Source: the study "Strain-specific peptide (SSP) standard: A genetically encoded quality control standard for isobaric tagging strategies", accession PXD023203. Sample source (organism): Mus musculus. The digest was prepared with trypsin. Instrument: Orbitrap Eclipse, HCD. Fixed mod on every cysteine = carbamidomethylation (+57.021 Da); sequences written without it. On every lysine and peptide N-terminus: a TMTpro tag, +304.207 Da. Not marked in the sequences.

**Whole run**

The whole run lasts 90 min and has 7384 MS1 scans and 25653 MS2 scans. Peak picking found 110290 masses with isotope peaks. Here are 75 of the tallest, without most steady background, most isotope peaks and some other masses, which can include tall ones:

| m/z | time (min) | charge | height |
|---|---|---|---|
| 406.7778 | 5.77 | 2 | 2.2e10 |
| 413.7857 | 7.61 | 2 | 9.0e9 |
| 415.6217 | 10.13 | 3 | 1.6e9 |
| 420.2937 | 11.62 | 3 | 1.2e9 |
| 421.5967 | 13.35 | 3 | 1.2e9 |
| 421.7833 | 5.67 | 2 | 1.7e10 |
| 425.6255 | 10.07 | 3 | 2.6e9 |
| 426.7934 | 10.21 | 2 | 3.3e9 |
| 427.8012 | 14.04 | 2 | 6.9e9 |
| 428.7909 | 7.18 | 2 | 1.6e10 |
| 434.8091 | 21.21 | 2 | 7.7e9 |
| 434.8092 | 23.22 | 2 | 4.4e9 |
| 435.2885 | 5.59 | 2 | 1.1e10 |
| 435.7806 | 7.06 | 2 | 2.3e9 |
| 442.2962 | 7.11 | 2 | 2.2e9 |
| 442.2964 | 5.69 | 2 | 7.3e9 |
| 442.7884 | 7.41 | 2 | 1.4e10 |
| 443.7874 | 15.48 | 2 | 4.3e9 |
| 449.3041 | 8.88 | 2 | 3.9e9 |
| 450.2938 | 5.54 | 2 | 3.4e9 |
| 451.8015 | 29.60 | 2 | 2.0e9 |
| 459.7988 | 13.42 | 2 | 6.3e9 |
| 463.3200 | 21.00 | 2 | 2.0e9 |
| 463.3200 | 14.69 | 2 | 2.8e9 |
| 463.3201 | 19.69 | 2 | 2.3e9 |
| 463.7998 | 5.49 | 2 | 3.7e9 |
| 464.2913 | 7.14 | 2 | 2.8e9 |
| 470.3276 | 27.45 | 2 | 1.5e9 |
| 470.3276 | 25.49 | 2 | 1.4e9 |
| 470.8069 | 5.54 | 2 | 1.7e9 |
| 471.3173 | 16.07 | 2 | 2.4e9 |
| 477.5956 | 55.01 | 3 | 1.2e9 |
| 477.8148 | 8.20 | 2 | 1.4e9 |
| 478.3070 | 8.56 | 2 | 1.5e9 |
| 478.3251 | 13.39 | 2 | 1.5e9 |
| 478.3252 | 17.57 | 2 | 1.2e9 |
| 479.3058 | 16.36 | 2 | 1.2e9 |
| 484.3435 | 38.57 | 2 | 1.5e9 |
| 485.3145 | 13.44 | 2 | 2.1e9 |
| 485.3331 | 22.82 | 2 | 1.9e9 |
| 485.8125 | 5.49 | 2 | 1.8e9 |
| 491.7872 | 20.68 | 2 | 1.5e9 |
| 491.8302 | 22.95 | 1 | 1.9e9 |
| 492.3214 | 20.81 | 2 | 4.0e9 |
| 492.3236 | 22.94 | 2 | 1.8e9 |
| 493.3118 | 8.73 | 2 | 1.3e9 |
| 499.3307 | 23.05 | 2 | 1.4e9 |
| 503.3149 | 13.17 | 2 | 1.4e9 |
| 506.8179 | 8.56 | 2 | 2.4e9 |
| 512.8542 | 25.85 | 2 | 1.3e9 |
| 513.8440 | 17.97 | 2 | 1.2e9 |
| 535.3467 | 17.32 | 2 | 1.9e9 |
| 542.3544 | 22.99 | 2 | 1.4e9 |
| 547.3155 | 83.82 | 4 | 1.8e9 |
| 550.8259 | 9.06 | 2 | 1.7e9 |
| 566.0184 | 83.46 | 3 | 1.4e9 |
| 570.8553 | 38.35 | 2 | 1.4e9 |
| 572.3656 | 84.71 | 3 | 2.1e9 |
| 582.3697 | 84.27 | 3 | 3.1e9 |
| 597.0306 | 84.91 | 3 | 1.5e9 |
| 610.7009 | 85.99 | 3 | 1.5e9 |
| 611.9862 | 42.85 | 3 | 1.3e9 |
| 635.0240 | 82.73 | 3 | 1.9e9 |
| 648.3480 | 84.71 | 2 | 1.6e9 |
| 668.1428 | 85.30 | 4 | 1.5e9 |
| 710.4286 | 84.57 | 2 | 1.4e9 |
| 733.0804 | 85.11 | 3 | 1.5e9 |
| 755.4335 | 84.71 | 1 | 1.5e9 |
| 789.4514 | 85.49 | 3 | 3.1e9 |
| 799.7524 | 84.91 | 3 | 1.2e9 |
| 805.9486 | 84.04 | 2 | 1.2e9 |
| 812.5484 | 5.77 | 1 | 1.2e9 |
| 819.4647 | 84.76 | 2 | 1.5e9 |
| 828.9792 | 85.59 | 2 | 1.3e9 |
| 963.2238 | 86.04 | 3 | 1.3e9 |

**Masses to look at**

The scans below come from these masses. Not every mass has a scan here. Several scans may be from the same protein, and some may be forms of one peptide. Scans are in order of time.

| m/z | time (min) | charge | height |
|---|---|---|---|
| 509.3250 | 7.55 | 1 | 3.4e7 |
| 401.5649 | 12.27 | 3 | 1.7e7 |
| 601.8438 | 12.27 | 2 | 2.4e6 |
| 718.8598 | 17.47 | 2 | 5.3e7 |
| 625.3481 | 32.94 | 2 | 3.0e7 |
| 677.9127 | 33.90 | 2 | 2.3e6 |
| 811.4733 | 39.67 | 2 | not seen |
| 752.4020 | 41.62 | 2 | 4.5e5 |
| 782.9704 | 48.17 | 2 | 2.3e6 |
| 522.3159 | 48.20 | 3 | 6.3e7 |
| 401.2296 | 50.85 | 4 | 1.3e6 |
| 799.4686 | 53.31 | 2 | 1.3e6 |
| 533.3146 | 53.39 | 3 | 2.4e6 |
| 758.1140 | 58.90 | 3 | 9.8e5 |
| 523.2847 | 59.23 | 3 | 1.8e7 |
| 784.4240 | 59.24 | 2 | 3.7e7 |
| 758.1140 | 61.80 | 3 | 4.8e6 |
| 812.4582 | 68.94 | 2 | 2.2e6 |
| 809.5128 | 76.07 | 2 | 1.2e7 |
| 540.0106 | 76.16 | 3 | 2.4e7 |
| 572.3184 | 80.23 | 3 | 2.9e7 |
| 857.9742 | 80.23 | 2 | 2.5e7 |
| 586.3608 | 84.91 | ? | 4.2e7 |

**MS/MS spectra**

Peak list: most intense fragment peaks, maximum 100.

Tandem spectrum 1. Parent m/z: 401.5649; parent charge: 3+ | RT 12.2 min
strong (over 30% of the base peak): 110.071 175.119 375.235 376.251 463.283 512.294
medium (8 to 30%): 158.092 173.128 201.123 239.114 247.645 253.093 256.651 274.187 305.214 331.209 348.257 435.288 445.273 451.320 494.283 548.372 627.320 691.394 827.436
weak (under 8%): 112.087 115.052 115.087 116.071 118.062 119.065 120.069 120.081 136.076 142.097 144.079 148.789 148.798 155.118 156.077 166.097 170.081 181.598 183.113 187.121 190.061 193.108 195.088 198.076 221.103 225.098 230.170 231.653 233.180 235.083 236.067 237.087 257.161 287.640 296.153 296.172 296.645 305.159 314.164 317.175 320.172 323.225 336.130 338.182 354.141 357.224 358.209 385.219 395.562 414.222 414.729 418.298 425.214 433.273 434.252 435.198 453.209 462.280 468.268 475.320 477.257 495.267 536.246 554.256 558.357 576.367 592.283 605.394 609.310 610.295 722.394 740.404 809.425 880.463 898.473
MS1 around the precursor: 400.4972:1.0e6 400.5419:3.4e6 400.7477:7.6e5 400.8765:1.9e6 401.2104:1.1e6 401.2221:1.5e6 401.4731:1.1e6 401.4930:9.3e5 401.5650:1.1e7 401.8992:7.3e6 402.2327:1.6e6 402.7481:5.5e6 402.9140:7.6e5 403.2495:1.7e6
Fragment matches: 110.071 [imm(H)], 112.087 [imm(R-NH3)], 158.092 [y1-NH3], 173.128 [internal SL-CO], 175.119 [y1], 183.113 [internal SL-H2O], 201.123 [internal SL], 221.103 [internal HT-H2O], 225.098 [internal DH-CO], 239.114 [internal HT], 247.645 [y4-H2O^2+], 253.093 [internal DH], 256.651 [y4^2+], 257.161 [y2-NH3], 274.187 [y2], 305.159 [y5-H2O^2+], 305.214 [intact tag], 314.164 [y5^2+], 320.172 [internal HTV-H2O], 336.130 [internal DHT-H2O], 338.182 [internal HTV], 348.257 [a1], 354.141 [internal DHT], 357.224 [y3-H2O], 358.209 [y3-NH3], 375.235 [y3], 376.251 [b1], 395.562 [precursor-H2O^3+], 414.222 [y7^2+], 414.729 [b5^2+], 435.288 [a2], 445.273 [b2-H2O], 453.209 [internal SLDH], 463.283 [b2], 494.283 [y4-H2O], 495.267 [y4-NH3], 512.294 [y4], 548.372 [a3], 558.357 [b3-H2O], 576.367 [b3], 609.310 [y5-H2O], 610.295 [y5-NH3], 627.320 [y5], 691.394 [b4], 722.394 [y6-H2O], 740.404 [y6], 809.425 [y7-H2O], 827.436 [y7]
Candidate: ASLDHTVR
Confidence: 99%
Source protein: Peroxisomal bifunctional enzyme (Ehhadh, Q9DBM2)

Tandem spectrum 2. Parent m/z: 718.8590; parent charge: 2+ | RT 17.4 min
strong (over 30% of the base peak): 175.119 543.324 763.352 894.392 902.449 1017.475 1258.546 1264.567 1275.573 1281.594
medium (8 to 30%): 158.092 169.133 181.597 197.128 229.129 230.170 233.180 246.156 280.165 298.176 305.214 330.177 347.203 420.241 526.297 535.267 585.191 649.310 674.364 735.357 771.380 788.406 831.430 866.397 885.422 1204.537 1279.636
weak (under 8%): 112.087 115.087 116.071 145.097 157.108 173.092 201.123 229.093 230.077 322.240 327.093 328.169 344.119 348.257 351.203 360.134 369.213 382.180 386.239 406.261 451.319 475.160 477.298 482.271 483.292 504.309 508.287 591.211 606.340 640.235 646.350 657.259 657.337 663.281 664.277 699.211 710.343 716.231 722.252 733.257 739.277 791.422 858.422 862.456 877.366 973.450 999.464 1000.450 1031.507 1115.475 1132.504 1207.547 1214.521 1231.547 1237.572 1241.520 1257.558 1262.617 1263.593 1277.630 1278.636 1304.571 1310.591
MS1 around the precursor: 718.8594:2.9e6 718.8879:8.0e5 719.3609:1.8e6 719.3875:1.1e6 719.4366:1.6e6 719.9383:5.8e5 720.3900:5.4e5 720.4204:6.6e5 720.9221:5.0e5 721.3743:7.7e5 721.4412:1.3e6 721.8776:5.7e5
Fragment matches: 112.087 [imm(R-NH3)], 145.097 [internal TA-CO], 157.108 [y1-H2O], 158.092 [y1-NH3], 169.133 [internal PV-CO], 173.092 [internal TA], 175.119 [y1], 197.128 [internal PV], 201.123 [internal VT], 229.093 [internal NN], 229.129 [y2-NH3], 230.077 [internal DN], 246.156 [y2], 280.165 [internal PVT-H2O], 298.176 [internal PVT], 305.214 [intact tag], 328.169 [internal MPV], 330.177 [y3-NH3], 344.119 [internal DNN], 347.203 [y3], 360.134 [internal NNM], 369.213 [internal PVTA], 420.241 [b1], 475.160 [internal DNNM], 526.297 [y5-NH3], 535.267 [b2], 543.324 [y5], 649.310 [b3], 657.337 [y6-NH3], 674.364 [y6], 710.343 [precursor-NH3^2+], 735.357 [a4], 763.352 [b4], 771.380 [y7-NH3], 788.406 [y7], 866.397 [a5], 877.366 [b5-NH3], 885.422 [y8-NH3], 894.392 [b5], 902.449 [y8], 999.464 [y9-H2O], 1000.450 [y9-NH3], 1017.475 [y9]
Candidate: DDNNMPVTAR
Confidence: 99%
Source protein: Peroxiredoxin-6 (Prdx6, O08709)

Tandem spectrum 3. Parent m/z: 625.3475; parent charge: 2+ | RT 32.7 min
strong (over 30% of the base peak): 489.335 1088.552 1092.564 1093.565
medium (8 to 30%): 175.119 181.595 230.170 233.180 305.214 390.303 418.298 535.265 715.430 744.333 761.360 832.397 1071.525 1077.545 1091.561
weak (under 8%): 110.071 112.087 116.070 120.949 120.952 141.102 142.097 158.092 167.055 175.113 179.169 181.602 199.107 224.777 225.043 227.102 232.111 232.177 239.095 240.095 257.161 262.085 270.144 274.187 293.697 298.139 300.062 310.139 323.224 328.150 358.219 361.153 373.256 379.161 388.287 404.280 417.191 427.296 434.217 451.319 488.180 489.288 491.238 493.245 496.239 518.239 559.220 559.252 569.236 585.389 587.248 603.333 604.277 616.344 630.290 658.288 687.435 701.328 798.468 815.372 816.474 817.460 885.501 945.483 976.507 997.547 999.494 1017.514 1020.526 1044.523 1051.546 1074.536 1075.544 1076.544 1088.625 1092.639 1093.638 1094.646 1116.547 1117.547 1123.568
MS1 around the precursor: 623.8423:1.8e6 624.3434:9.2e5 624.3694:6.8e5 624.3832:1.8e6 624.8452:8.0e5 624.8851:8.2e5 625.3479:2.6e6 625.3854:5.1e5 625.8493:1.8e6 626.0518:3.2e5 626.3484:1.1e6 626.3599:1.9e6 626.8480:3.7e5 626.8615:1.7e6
Fragment matches: 112.087 [imm(R-NH3)], 158.092 [y1-NH3], 175.119 [y1], 257.161 [y2-NH3], 274.187 [y2], 298.139 [internal APE], 305.214 [intact tag], 310.139 [internal PET-H2O], 328.150 [internal PET], 361.153 [internal TCV], 390.303 [a1], 417.191 [y3-NH3], 418.298 [b1], 434.217 [y3], 488.180 [internal PETC], 489.335 [b2], 518.239 [y4-NH3], 535.265 [y4], 587.248 [internal PETCV], 616.344 [precursor-H2O^2+], 687.435 [a4], 715.430 [b4], 744.333 [y6-NH3], 761.360 [y6], 798.468 [b5-H2O], 815.372 [y7-NH3], 816.474 [b5], 832.397 [y7], 976.507 [b6]
Candidate: LAPETCVR
Confidence: 99%
Source protein: Peroxisomal bifunctional enzyme (Ehhadh, Q9DBM2)

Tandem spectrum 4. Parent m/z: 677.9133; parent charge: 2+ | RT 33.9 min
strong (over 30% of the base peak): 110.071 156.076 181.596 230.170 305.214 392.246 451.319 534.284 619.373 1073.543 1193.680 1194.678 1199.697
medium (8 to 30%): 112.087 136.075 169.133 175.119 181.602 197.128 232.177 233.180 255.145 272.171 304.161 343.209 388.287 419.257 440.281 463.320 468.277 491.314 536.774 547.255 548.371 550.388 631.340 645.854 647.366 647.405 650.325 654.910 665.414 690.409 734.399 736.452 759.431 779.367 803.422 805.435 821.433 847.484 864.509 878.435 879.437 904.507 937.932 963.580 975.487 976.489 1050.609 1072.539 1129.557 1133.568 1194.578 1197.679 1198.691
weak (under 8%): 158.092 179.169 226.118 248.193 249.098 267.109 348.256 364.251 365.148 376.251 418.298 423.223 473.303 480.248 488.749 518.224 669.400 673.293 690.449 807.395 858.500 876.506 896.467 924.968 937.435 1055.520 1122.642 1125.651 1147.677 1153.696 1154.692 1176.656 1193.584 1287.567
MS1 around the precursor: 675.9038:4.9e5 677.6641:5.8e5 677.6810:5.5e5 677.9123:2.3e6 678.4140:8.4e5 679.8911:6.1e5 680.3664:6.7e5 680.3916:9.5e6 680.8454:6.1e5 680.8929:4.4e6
Fragment matches: 305.214 [intact tag], 364.251 [a1], 392.246 [b1], 451.319 [y1], 463.320 [a2], 473.303 [b2-H2O], 491.314 [b2], 550.388 [y2], 619.373 [b3], 647.405 [y3-H2O], 665.414 [y3], 669.400 [precursor-NH3^2+], 690.409 [b4], 736.452 [y4], 805.435 [b5], 847.484 [y5-NH3], 864.509 [y5], 876.506 [a6], 904.507 [b6], 963.580 [y6]
Candidate: SVQAS[+27.9949]VK
Confidence: 90%
Source protein: Peroxisomal bifunctional enzyme (Ehhadh, Q9DBM2)

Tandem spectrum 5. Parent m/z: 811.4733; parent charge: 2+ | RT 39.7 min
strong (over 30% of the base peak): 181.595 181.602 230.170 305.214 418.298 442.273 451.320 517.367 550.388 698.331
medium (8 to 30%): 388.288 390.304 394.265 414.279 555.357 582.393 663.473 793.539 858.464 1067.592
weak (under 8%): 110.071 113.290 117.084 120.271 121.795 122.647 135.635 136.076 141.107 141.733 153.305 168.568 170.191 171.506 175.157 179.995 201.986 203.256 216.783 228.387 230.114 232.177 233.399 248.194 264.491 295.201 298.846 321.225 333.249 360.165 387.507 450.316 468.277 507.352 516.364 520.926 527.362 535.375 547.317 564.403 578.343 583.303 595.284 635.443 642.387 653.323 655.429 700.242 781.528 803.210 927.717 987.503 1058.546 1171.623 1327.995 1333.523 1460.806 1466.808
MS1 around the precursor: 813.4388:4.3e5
Fragment matches: 110.071 [imm(H)], 305.214 [intact tag], 414.279 [a1], 442.273 [b1], 451.320 [y1], 527.362 [a2], 555.357 [b2], 564.403 [y2], 635.443 [y3], 642.387 [b3], 858.464 [b5], 987.503 [b6], 1058.546 [b7], 1067.592 [y7], 1171.623 [b8]
Candidate: HISTDEALK
Confidence: 99%
Source protein: Peroxisomal bifunctional enzyme (Ehhadh, Q9DBM2)

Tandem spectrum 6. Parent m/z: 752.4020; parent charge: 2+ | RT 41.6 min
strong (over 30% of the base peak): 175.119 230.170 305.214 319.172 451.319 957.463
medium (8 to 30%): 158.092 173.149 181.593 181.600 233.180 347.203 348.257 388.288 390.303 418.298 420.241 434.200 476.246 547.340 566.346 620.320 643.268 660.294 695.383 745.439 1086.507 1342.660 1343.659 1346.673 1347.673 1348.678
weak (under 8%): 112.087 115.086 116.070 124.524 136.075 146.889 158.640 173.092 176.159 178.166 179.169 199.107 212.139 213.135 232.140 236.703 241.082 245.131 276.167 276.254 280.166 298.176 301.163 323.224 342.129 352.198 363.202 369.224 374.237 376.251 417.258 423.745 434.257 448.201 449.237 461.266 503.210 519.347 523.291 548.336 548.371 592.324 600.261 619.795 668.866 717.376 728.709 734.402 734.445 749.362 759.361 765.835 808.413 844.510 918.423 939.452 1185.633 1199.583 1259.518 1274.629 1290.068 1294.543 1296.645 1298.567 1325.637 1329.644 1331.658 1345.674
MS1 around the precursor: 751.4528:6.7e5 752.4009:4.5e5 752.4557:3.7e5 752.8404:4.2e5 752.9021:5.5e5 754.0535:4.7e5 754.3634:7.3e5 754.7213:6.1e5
Fragment matches: 112.087 [imm(R-NH3)], 158.092 [y1-NH3], 175.119 [y1], 232.140 [y2], 280.166 [internal PTV-H2O], 298.176 [internal PTV], 301.163 [y3-H2O], 305.214 [intact tag], 319.172 [y3], 342.129 [internal PED], 390.303 [a1], 418.298 [b1], 434.200 [y4], 519.347 [a2], 547.340 [b2], 643.268 [y6-NH3], 660.294 [y6], 745.439 [b4], 759.361 [y7], 844.510 [b5], 939.452 [y9-H2O], 957.463 [y9], 1086.507 [y10], 1185.633 [b8]
Candidate: LEPTVPEDSGR
Confidence: 99%
Source protein: Basement membrane-specific heparan sulfate proteoglycan core protein (Hspg2, Q05793)

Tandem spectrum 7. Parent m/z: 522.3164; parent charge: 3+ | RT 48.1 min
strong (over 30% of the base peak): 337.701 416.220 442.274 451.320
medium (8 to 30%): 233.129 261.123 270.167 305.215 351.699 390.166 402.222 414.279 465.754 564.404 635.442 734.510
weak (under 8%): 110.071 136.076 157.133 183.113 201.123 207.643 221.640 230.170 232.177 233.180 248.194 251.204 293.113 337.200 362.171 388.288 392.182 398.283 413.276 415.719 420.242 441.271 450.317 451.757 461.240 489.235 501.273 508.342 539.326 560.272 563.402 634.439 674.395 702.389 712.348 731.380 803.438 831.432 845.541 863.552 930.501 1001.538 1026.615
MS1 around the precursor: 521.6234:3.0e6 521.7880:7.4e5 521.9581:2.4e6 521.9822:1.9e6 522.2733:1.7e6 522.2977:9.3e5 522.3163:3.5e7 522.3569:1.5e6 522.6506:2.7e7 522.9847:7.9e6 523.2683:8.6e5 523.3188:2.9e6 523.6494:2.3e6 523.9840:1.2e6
Fragment matches: 110.071 [imm(H)], 136.076 [imm(Y)], 221.640 [b1^2+], 233.129 [internal PY-CO], 261.123 [internal PY], 270.167 [b2^2+], 293.113 [internal YE], 305.215 [intact tag], 351.699 [b3^2+], 390.166 [internal PYE], 392.182 [internal YEV], 414.279 [a1], 416.220 [b4^2+], 442.274 [b1], 451.320 [y1], 465.754 [b5^2+], 489.235 [internal PYEV], 501.273 [b6^2+], 539.326 [b2], 560.272 [internal PYEVA], 564.404 [y2], 635.442 [y3], 674.395 [a3], 702.389 [b3], 734.510 [y4], 803.438 [a4], 831.432 [b4], 845.541 [y5-H2O], 863.552 [y5], 930.501 [b5], 1001.538 [b6], 1026.615 [y6]
Candidate: HPYEVAIK
Confidence: 99%
Source protein: Peroxisomal bifunctional enzyme (Ehhadh, Q9DBM2)

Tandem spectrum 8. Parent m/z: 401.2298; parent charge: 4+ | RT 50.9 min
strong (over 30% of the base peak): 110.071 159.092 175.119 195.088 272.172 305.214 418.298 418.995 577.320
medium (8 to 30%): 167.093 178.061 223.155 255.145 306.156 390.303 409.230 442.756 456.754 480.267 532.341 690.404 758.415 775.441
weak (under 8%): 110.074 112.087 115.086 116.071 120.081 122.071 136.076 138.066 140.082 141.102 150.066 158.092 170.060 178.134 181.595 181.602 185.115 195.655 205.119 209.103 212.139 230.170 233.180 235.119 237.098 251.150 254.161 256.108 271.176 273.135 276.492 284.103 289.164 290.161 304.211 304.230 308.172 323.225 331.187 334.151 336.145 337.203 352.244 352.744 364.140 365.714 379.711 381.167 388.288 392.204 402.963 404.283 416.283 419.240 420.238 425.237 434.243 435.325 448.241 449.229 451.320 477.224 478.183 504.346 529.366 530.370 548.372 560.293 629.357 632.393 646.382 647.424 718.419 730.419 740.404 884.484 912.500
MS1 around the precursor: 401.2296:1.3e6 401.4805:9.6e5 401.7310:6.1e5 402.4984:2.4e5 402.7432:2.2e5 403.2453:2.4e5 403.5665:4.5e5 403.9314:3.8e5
Fragment matches: 110.071 [imm(H)], 112.087 [imm(R-NH3)], 158.092 [y1-NH3], 159.092 [imm(W)], 167.093 [internal GH-CO], 175.119 [y1], 195.088 [internal GH], 205.119 [y3^2+], 209.103 [internal AH], 223.155 [internal HI-CO], 235.119 [internal HP], 251.150 [internal HI], 254.161 [y2-H2O], 255.145 [y2-NH3], 272.172 [y2], 276.492 [y7^3+], 289.164 [y5^2+], 305.214 [intact tag], 306.156 [internal PAH], 308.172 [internal GHI], 381.167 [internal WGH], 390.303 [a1], 392.204 [y3-NH3], 409.230 [y3], 418.298 [b1], 419.240 [internal HIPA], 448.241 [b5-NH3^2+], 456.754 [b5^2+], 480.267 [y4], 504.346 [a2], 532.341 [b2], 560.293 [y5-NH3], 577.320 [y5], 690.404 [y6], 718.419 [b3], 758.415 [b4-NH3], 775.441 [b4], 884.484 [y8], 912.500 [b5]
Candidate: LNWGHIPAHPR
Confidence: 99%
Source protein: Basement membrane-specific heparan sulfate proteoglycan core protein (Hspg2, Q05793)

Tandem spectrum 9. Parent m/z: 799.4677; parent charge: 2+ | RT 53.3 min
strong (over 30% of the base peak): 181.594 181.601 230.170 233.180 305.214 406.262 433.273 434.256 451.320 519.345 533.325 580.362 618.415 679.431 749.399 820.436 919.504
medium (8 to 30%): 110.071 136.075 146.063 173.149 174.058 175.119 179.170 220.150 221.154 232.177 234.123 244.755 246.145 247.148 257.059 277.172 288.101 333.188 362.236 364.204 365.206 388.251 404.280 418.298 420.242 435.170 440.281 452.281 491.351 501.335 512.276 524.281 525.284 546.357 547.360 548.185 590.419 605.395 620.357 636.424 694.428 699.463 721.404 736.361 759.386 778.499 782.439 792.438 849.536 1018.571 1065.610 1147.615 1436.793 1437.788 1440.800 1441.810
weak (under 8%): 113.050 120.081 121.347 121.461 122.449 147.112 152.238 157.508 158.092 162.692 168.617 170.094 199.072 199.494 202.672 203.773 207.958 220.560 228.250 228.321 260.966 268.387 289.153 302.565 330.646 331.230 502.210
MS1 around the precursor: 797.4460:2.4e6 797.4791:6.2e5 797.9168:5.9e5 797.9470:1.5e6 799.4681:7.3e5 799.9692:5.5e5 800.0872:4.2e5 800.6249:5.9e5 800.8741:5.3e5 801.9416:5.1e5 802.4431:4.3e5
Fragment matches: 305.214 [intact tag], 406.262 [a1], 434.256 [b1], 451.320 [y1], 533.325 [b2], 580.362 [y2], 620.357 [b3], 679.431 [y3], 721.404 [a4], 749.399 [b4], 778.499 [y4], 792.438 [a5], 820.436 [b5], 849.536 [y5], 919.504 [b6], 1018.571 [b7], 1065.610 [y7], 1147.615 [b8]
Candidate: EVSEAVVEK
Confidence: 99%
Source protein: Basement membrane-specific heparan sulfate proteoglycan core protein (Hspg2, Q05793)

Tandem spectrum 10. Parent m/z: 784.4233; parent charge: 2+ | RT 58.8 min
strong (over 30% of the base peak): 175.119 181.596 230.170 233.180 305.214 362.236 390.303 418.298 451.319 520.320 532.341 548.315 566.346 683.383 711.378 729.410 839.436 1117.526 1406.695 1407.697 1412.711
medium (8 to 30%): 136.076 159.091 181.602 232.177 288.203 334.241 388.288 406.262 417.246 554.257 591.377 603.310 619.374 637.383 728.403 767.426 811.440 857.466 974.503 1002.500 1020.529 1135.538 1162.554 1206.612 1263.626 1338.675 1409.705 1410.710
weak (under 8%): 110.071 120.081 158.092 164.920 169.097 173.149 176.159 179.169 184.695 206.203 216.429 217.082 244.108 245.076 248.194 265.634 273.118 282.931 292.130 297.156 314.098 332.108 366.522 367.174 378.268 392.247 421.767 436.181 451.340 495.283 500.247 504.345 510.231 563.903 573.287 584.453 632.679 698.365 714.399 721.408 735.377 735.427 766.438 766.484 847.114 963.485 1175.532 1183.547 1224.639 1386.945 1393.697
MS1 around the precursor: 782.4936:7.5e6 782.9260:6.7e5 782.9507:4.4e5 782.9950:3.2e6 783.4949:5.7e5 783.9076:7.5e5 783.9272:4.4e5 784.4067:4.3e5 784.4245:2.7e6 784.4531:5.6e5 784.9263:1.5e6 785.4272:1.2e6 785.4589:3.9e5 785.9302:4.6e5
Fragment matches: 136.076 [imm(Y)], 159.091 [imm(W)], 305.214 [intact tag], 334.241 [a1], 362.236 [b1], 451.319 [y1], 520.320 [a2], 548.315 [b2], 566.346 [y2], 683.383 [a3], 711.378 [b3], 729.410 [y3], 811.440 [a4], 839.436 [b4], 857.466 [y4], 974.503 [a5], 1002.500 [b5], 1020.529 [y5], 1117.526 [b6], 1206.612 [y6]
Candidate: GWYQYDK
Confidence: 99%
Source protein: Peroxisomal bifunctional enzyme (Ehhadh, Q9DBM2)

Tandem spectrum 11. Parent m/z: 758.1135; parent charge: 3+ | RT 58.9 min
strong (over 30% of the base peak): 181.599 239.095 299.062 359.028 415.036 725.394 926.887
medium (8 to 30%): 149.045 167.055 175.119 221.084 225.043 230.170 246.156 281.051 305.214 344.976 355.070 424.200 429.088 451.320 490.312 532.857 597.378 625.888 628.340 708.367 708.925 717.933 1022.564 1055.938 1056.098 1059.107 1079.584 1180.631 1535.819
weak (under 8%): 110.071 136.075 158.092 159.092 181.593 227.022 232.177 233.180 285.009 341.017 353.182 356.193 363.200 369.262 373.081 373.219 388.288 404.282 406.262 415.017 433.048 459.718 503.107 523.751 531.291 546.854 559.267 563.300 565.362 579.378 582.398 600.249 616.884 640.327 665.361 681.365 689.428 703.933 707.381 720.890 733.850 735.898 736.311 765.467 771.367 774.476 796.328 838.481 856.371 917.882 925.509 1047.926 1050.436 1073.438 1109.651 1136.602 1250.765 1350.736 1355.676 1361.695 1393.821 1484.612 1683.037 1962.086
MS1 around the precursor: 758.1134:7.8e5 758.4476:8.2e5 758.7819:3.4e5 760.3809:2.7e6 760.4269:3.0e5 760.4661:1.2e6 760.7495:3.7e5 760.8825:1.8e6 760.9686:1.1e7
Fragment matches: 158.092 [y1-NH3], 175.119 [y1], 305.214 [intact tag], 353.182 [internal PPGT], 356.193 [y3-NH3], 363.200 [y7^2+], 369.262 [b1^2+], 373.219 [y3], 490.312 [b4^2+], 531.291 [y5], 546.854 [b5^2+], 597.378 [b6^2+], 616.884 [b7-H2O^2+], 625.888 [b7^2+], 628.340 [y6], 707.381 [y7-H2O], 708.367 [y7-NH3], 708.925 [b9-H2O^2+], 717.933 [b9^2+], 725.394 [y7], 765.467 [b10-H2O^2+], 774.476 [b10^2+], 838.481 [y8], 925.509 [y9], 1022.564 [y10], 1079.584 [y11], 1180.631 [y12], 1250.765 [b7], 1350.736 [y14], 1535.819 [y16]
Candidate: KGQGLTGPSLPPGTPTR
Confidence: 99%
Source protein: Peroxisomal bifunctional enzyme (Ehhadh, Q9DBM2)

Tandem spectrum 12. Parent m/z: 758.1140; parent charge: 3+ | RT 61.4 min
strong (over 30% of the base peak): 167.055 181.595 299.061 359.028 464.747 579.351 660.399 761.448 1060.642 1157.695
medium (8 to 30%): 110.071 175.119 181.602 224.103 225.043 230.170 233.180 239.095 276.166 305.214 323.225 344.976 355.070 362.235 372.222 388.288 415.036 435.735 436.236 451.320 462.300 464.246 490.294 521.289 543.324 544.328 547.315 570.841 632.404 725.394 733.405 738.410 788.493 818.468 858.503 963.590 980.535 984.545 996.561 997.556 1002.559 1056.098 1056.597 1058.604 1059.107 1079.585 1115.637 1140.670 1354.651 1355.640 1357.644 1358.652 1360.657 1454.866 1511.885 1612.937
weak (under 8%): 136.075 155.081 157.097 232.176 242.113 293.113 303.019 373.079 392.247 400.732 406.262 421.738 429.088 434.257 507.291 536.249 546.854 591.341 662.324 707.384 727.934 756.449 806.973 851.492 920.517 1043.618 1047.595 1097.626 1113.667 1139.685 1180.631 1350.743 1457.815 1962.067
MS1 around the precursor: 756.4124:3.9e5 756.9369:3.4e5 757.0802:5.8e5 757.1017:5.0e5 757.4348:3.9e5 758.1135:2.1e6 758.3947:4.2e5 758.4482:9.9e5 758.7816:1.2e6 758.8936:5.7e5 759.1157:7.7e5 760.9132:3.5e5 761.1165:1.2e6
Fragment matches: 224.103 [internal GPS-H2O], 242.113 [internal GPS], 305.214 [intact tag], 362.235 [b1], 451.320 [y1], 462.300 [a2], 490.294 [b2], 547.315 [b3], 570.841 [y8-NH3^2+], 579.351 [y8^2+], 632.404 [a4], 660.399 [b4], 727.934 [y11^2+], 756.449 [y12^2+], 761.448 [b5], 788.493 [y4-NH3], 806.973 [y13^2+], 818.468 [b6], 963.590 [y6], 984.545 [b8-H2O], 1002.559 [b8], 1043.618 [y7-NH3], 1060.642 [y7], 1097.626 [b9-H2O], 1115.637 [b9], 1139.685 [y8-H2O], 1140.670 [y8-NH3], 1157.695 [y8], 1454.866 [y11], 1511.885 [y12], 1612.937 [y13]
Candidate: GQGLTGPSLPPGTPTRK
Confidence: 99%
Source protein: Peroxisomal bifunctional enzyme (Ehhadh, Q9DBM2)

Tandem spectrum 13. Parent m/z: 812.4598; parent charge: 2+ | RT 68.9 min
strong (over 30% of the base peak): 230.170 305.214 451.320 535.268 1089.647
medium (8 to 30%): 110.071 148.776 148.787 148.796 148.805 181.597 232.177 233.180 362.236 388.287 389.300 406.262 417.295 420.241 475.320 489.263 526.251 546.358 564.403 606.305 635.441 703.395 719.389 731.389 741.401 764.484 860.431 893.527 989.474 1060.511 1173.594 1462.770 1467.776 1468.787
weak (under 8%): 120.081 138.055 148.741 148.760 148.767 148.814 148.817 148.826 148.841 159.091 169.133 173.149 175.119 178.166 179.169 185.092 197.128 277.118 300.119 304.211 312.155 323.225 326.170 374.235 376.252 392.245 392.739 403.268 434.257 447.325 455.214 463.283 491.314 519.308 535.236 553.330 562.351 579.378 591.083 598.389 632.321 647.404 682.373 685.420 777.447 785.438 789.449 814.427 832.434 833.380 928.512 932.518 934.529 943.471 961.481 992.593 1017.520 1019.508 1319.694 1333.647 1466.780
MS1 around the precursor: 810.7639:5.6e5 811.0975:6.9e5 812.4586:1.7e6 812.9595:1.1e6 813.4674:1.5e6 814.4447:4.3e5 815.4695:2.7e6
Fragment matches: 169.133 [internal PV-CO], 197.128 [internal PV], 305.214 [intact tag], 312.155 [internal DPV], 326.170 [internal PVE], 374.235 [y4-NH3^2+], 392.245 [a1], 420.241 [b1], 451.320 [y1], 455.214 [internal PVEE], 526.251 [internal PVEEA], 535.268 [b2], 564.403 [y2], 632.321 [b3], 635.441 [y3], 703.395 [a4], 731.389 [b4], 764.484 [y4], 832.434 [a5], 860.431 [b5], 893.527 [y5], 961.481 [a6], 989.474 [b6], 992.593 [y6], 1060.511 [b7], 1089.647 [y7], 1173.594 [b8]
Candidate: S[+27.9949]DPVEEAIK
Confidence: 80%
Source protein: Peroxisomal bifunctional enzyme (Ehhadh, Q9DBM2), if the peptide is right

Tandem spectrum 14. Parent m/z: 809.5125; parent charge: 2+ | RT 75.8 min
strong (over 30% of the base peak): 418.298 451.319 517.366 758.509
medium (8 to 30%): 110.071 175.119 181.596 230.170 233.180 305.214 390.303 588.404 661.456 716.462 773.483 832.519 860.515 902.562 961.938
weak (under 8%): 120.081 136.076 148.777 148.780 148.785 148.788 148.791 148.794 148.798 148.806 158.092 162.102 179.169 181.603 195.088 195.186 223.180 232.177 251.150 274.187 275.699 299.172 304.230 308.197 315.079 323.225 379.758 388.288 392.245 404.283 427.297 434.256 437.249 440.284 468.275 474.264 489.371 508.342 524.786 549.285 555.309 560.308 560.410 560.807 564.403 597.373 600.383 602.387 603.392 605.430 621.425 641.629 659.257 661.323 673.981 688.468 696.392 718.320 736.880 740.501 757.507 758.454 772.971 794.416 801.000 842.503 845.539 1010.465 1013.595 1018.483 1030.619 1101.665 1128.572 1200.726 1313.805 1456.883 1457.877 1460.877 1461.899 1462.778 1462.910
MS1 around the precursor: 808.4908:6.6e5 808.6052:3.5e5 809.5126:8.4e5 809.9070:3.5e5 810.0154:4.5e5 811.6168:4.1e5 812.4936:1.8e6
Fragment matches: 299.172 [internal VAQ], 305.214 [intact tag], 308.197 [internal PPL], 390.303 [a1], 418.298 [b1], 451.319 [y1], 489.371 [a2], 517.366 [b2], 560.410 [a3], 564.403 [y2], 588.404 [b3], 661.456 [y3], 688.468 [a4], 716.462 [b4], 740.501 [y4-H2O], 758.509 [y4], 773.483 [b5], 801.000 [precursor-NH3^2+], 832.519 [a6], 842.503 [b6-H2O], 845.539 [y5], 860.515 [b6], 902.562 [y6], 1013.595 [y7-NH3], 1030.619 [y7], 1101.665 [y8], 1200.726 [y9]
Candidate: LVAQGSPPLK
Confidence: 99%
Source protein: Peroxisomal bifunctional enzyme (Ehhadh, Q9DBM2)

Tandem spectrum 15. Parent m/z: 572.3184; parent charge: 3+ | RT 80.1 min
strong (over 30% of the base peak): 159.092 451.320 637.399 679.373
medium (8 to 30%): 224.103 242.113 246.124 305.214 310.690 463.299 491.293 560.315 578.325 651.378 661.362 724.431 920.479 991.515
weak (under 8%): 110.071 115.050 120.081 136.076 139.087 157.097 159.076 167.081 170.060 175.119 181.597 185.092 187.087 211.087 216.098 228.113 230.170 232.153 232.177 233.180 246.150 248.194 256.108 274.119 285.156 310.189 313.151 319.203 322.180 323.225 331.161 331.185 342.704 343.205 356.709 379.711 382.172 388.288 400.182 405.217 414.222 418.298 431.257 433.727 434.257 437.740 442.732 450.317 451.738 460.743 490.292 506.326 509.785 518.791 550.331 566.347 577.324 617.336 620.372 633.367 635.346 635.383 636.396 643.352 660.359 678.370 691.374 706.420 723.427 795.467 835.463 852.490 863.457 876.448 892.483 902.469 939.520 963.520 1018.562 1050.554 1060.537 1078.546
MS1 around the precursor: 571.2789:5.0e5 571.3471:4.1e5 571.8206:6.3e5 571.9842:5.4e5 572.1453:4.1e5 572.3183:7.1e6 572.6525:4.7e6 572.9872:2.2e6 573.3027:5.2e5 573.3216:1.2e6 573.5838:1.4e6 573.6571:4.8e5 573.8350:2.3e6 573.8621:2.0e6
Fragment matches: 157.097 [internal PS-CO], 159.076 [internal AS], 159.092 [imm(W)], 167.081 [internal PS-H2O], 185.092 [internal PS], 216.098 [internal SGA], 224.103 [internal PSG-H2O], 242.113 [internal PSG], 246.124 [internal SW-CO], 256.108 [internal SW-H2O], 274.119 [internal SW], 305.214 [intact tag], 310.690 [y2-NH3^2+], 313.151 [internal PSGA], 319.203 [y2^2+], 400.182 [internal PSGAS], 451.320 [y1], 463.299 [a1], 491.293 [b1], 509.785 [y7-H2O^2+], 518.791 [y7^2+], 550.331 [a2], 560.315 [b2-H2O], 578.325 [b2], 620.372 [y2-NH3], 637.399 [y2], 651.378 [a3], 661.362 [b3-H2O], 679.373 [b3], 706.420 [y3-H2O], 724.431 [y3], 795.467 [y4], 835.463 [y5-NH3], 852.490 [y5], 863.457 [b5], 892.483 [a6], 902.469 [b6-H2O], 920.479 [b6], 939.520 [y6], 963.520 [a7], 991.515 [b7], 1018.562 [y7-H2O], 1050.554 [a8], 1060.537 [b8-H2O], 1078.546 [b8]
Candidate: WSTPSGASWK
Confidence: 99%
Source protein: Peroxisomal bifunctional enzyme (Ehhadh, Q9DBM2)

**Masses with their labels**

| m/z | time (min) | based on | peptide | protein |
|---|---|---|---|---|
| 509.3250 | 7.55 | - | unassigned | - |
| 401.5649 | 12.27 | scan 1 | ASLDHTVR | Ehhadh |
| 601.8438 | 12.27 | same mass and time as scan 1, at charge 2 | ASLDHTVR | Ehhadh |
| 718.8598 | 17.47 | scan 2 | DDNNMPVTAR | Prdx6 |
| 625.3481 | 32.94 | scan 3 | LAPETCVR | Ehhadh |
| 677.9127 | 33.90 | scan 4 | SVQAS[+27.9949]VK | Ehhadh |
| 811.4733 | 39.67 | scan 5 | HISTDEALK | Ehhadh |
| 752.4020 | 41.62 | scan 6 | LEPTVPEDSGR | Hspg2 |
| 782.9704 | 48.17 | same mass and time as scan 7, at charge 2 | HPYEVAIK | Ehhadh |
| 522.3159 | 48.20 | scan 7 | HPYEVAIK | Ehhadh |
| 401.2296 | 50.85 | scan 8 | LNWGHIPAHPR | Hspg2 |
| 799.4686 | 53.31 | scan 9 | EVSEAVVEK | Hspg2 |
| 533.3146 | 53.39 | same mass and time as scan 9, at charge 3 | EVSEAVVEK | Hspg2 |
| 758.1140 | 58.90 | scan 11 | KGQGLTGPSLPPGTPTR | Ehhadh |
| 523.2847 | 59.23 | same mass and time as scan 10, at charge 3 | GWYQYDK | Ehhadh |
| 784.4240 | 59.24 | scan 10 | GWYQYDK | Ehhadh |
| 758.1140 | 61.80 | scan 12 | GQGLTGPSLPPGTPTRK | Ehhadh |
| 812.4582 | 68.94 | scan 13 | S[+27.9949]DPVEEAIK (uncertain) | Ehhadh, if the peptide is right |
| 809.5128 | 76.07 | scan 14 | LVAQGSPPLK | Ehhadh |
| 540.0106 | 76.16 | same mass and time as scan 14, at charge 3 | LVAQGSPPLK | Ehhadh |
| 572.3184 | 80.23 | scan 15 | WSTPSGASWK | Ehhadh |
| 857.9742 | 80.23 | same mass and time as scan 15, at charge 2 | WSTPSGASWK | Ehhadh |
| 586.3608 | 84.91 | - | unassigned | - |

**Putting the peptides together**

- Scans 1, 3, 4, 5, 7, 10, 11, 12, 14 and 15: 10 peptides of Peroxisomal bifunctional enzyme (Ehhadh, Q9DBM2). These scans cover residues 39-46, 155-163, 226-248, 279-288, 530-547, 573-579 and 696-705 of its 718 residues. Scan 13 may belong here too.
- Scans 6, 8 and 9: 3 peptides of Basement membrane-specific heparan sulfate proteoglycan core protein (Hspg2, Q05793). These scans cover residues 110-118, 442-452 and 2673-2683 of its 3707 residues.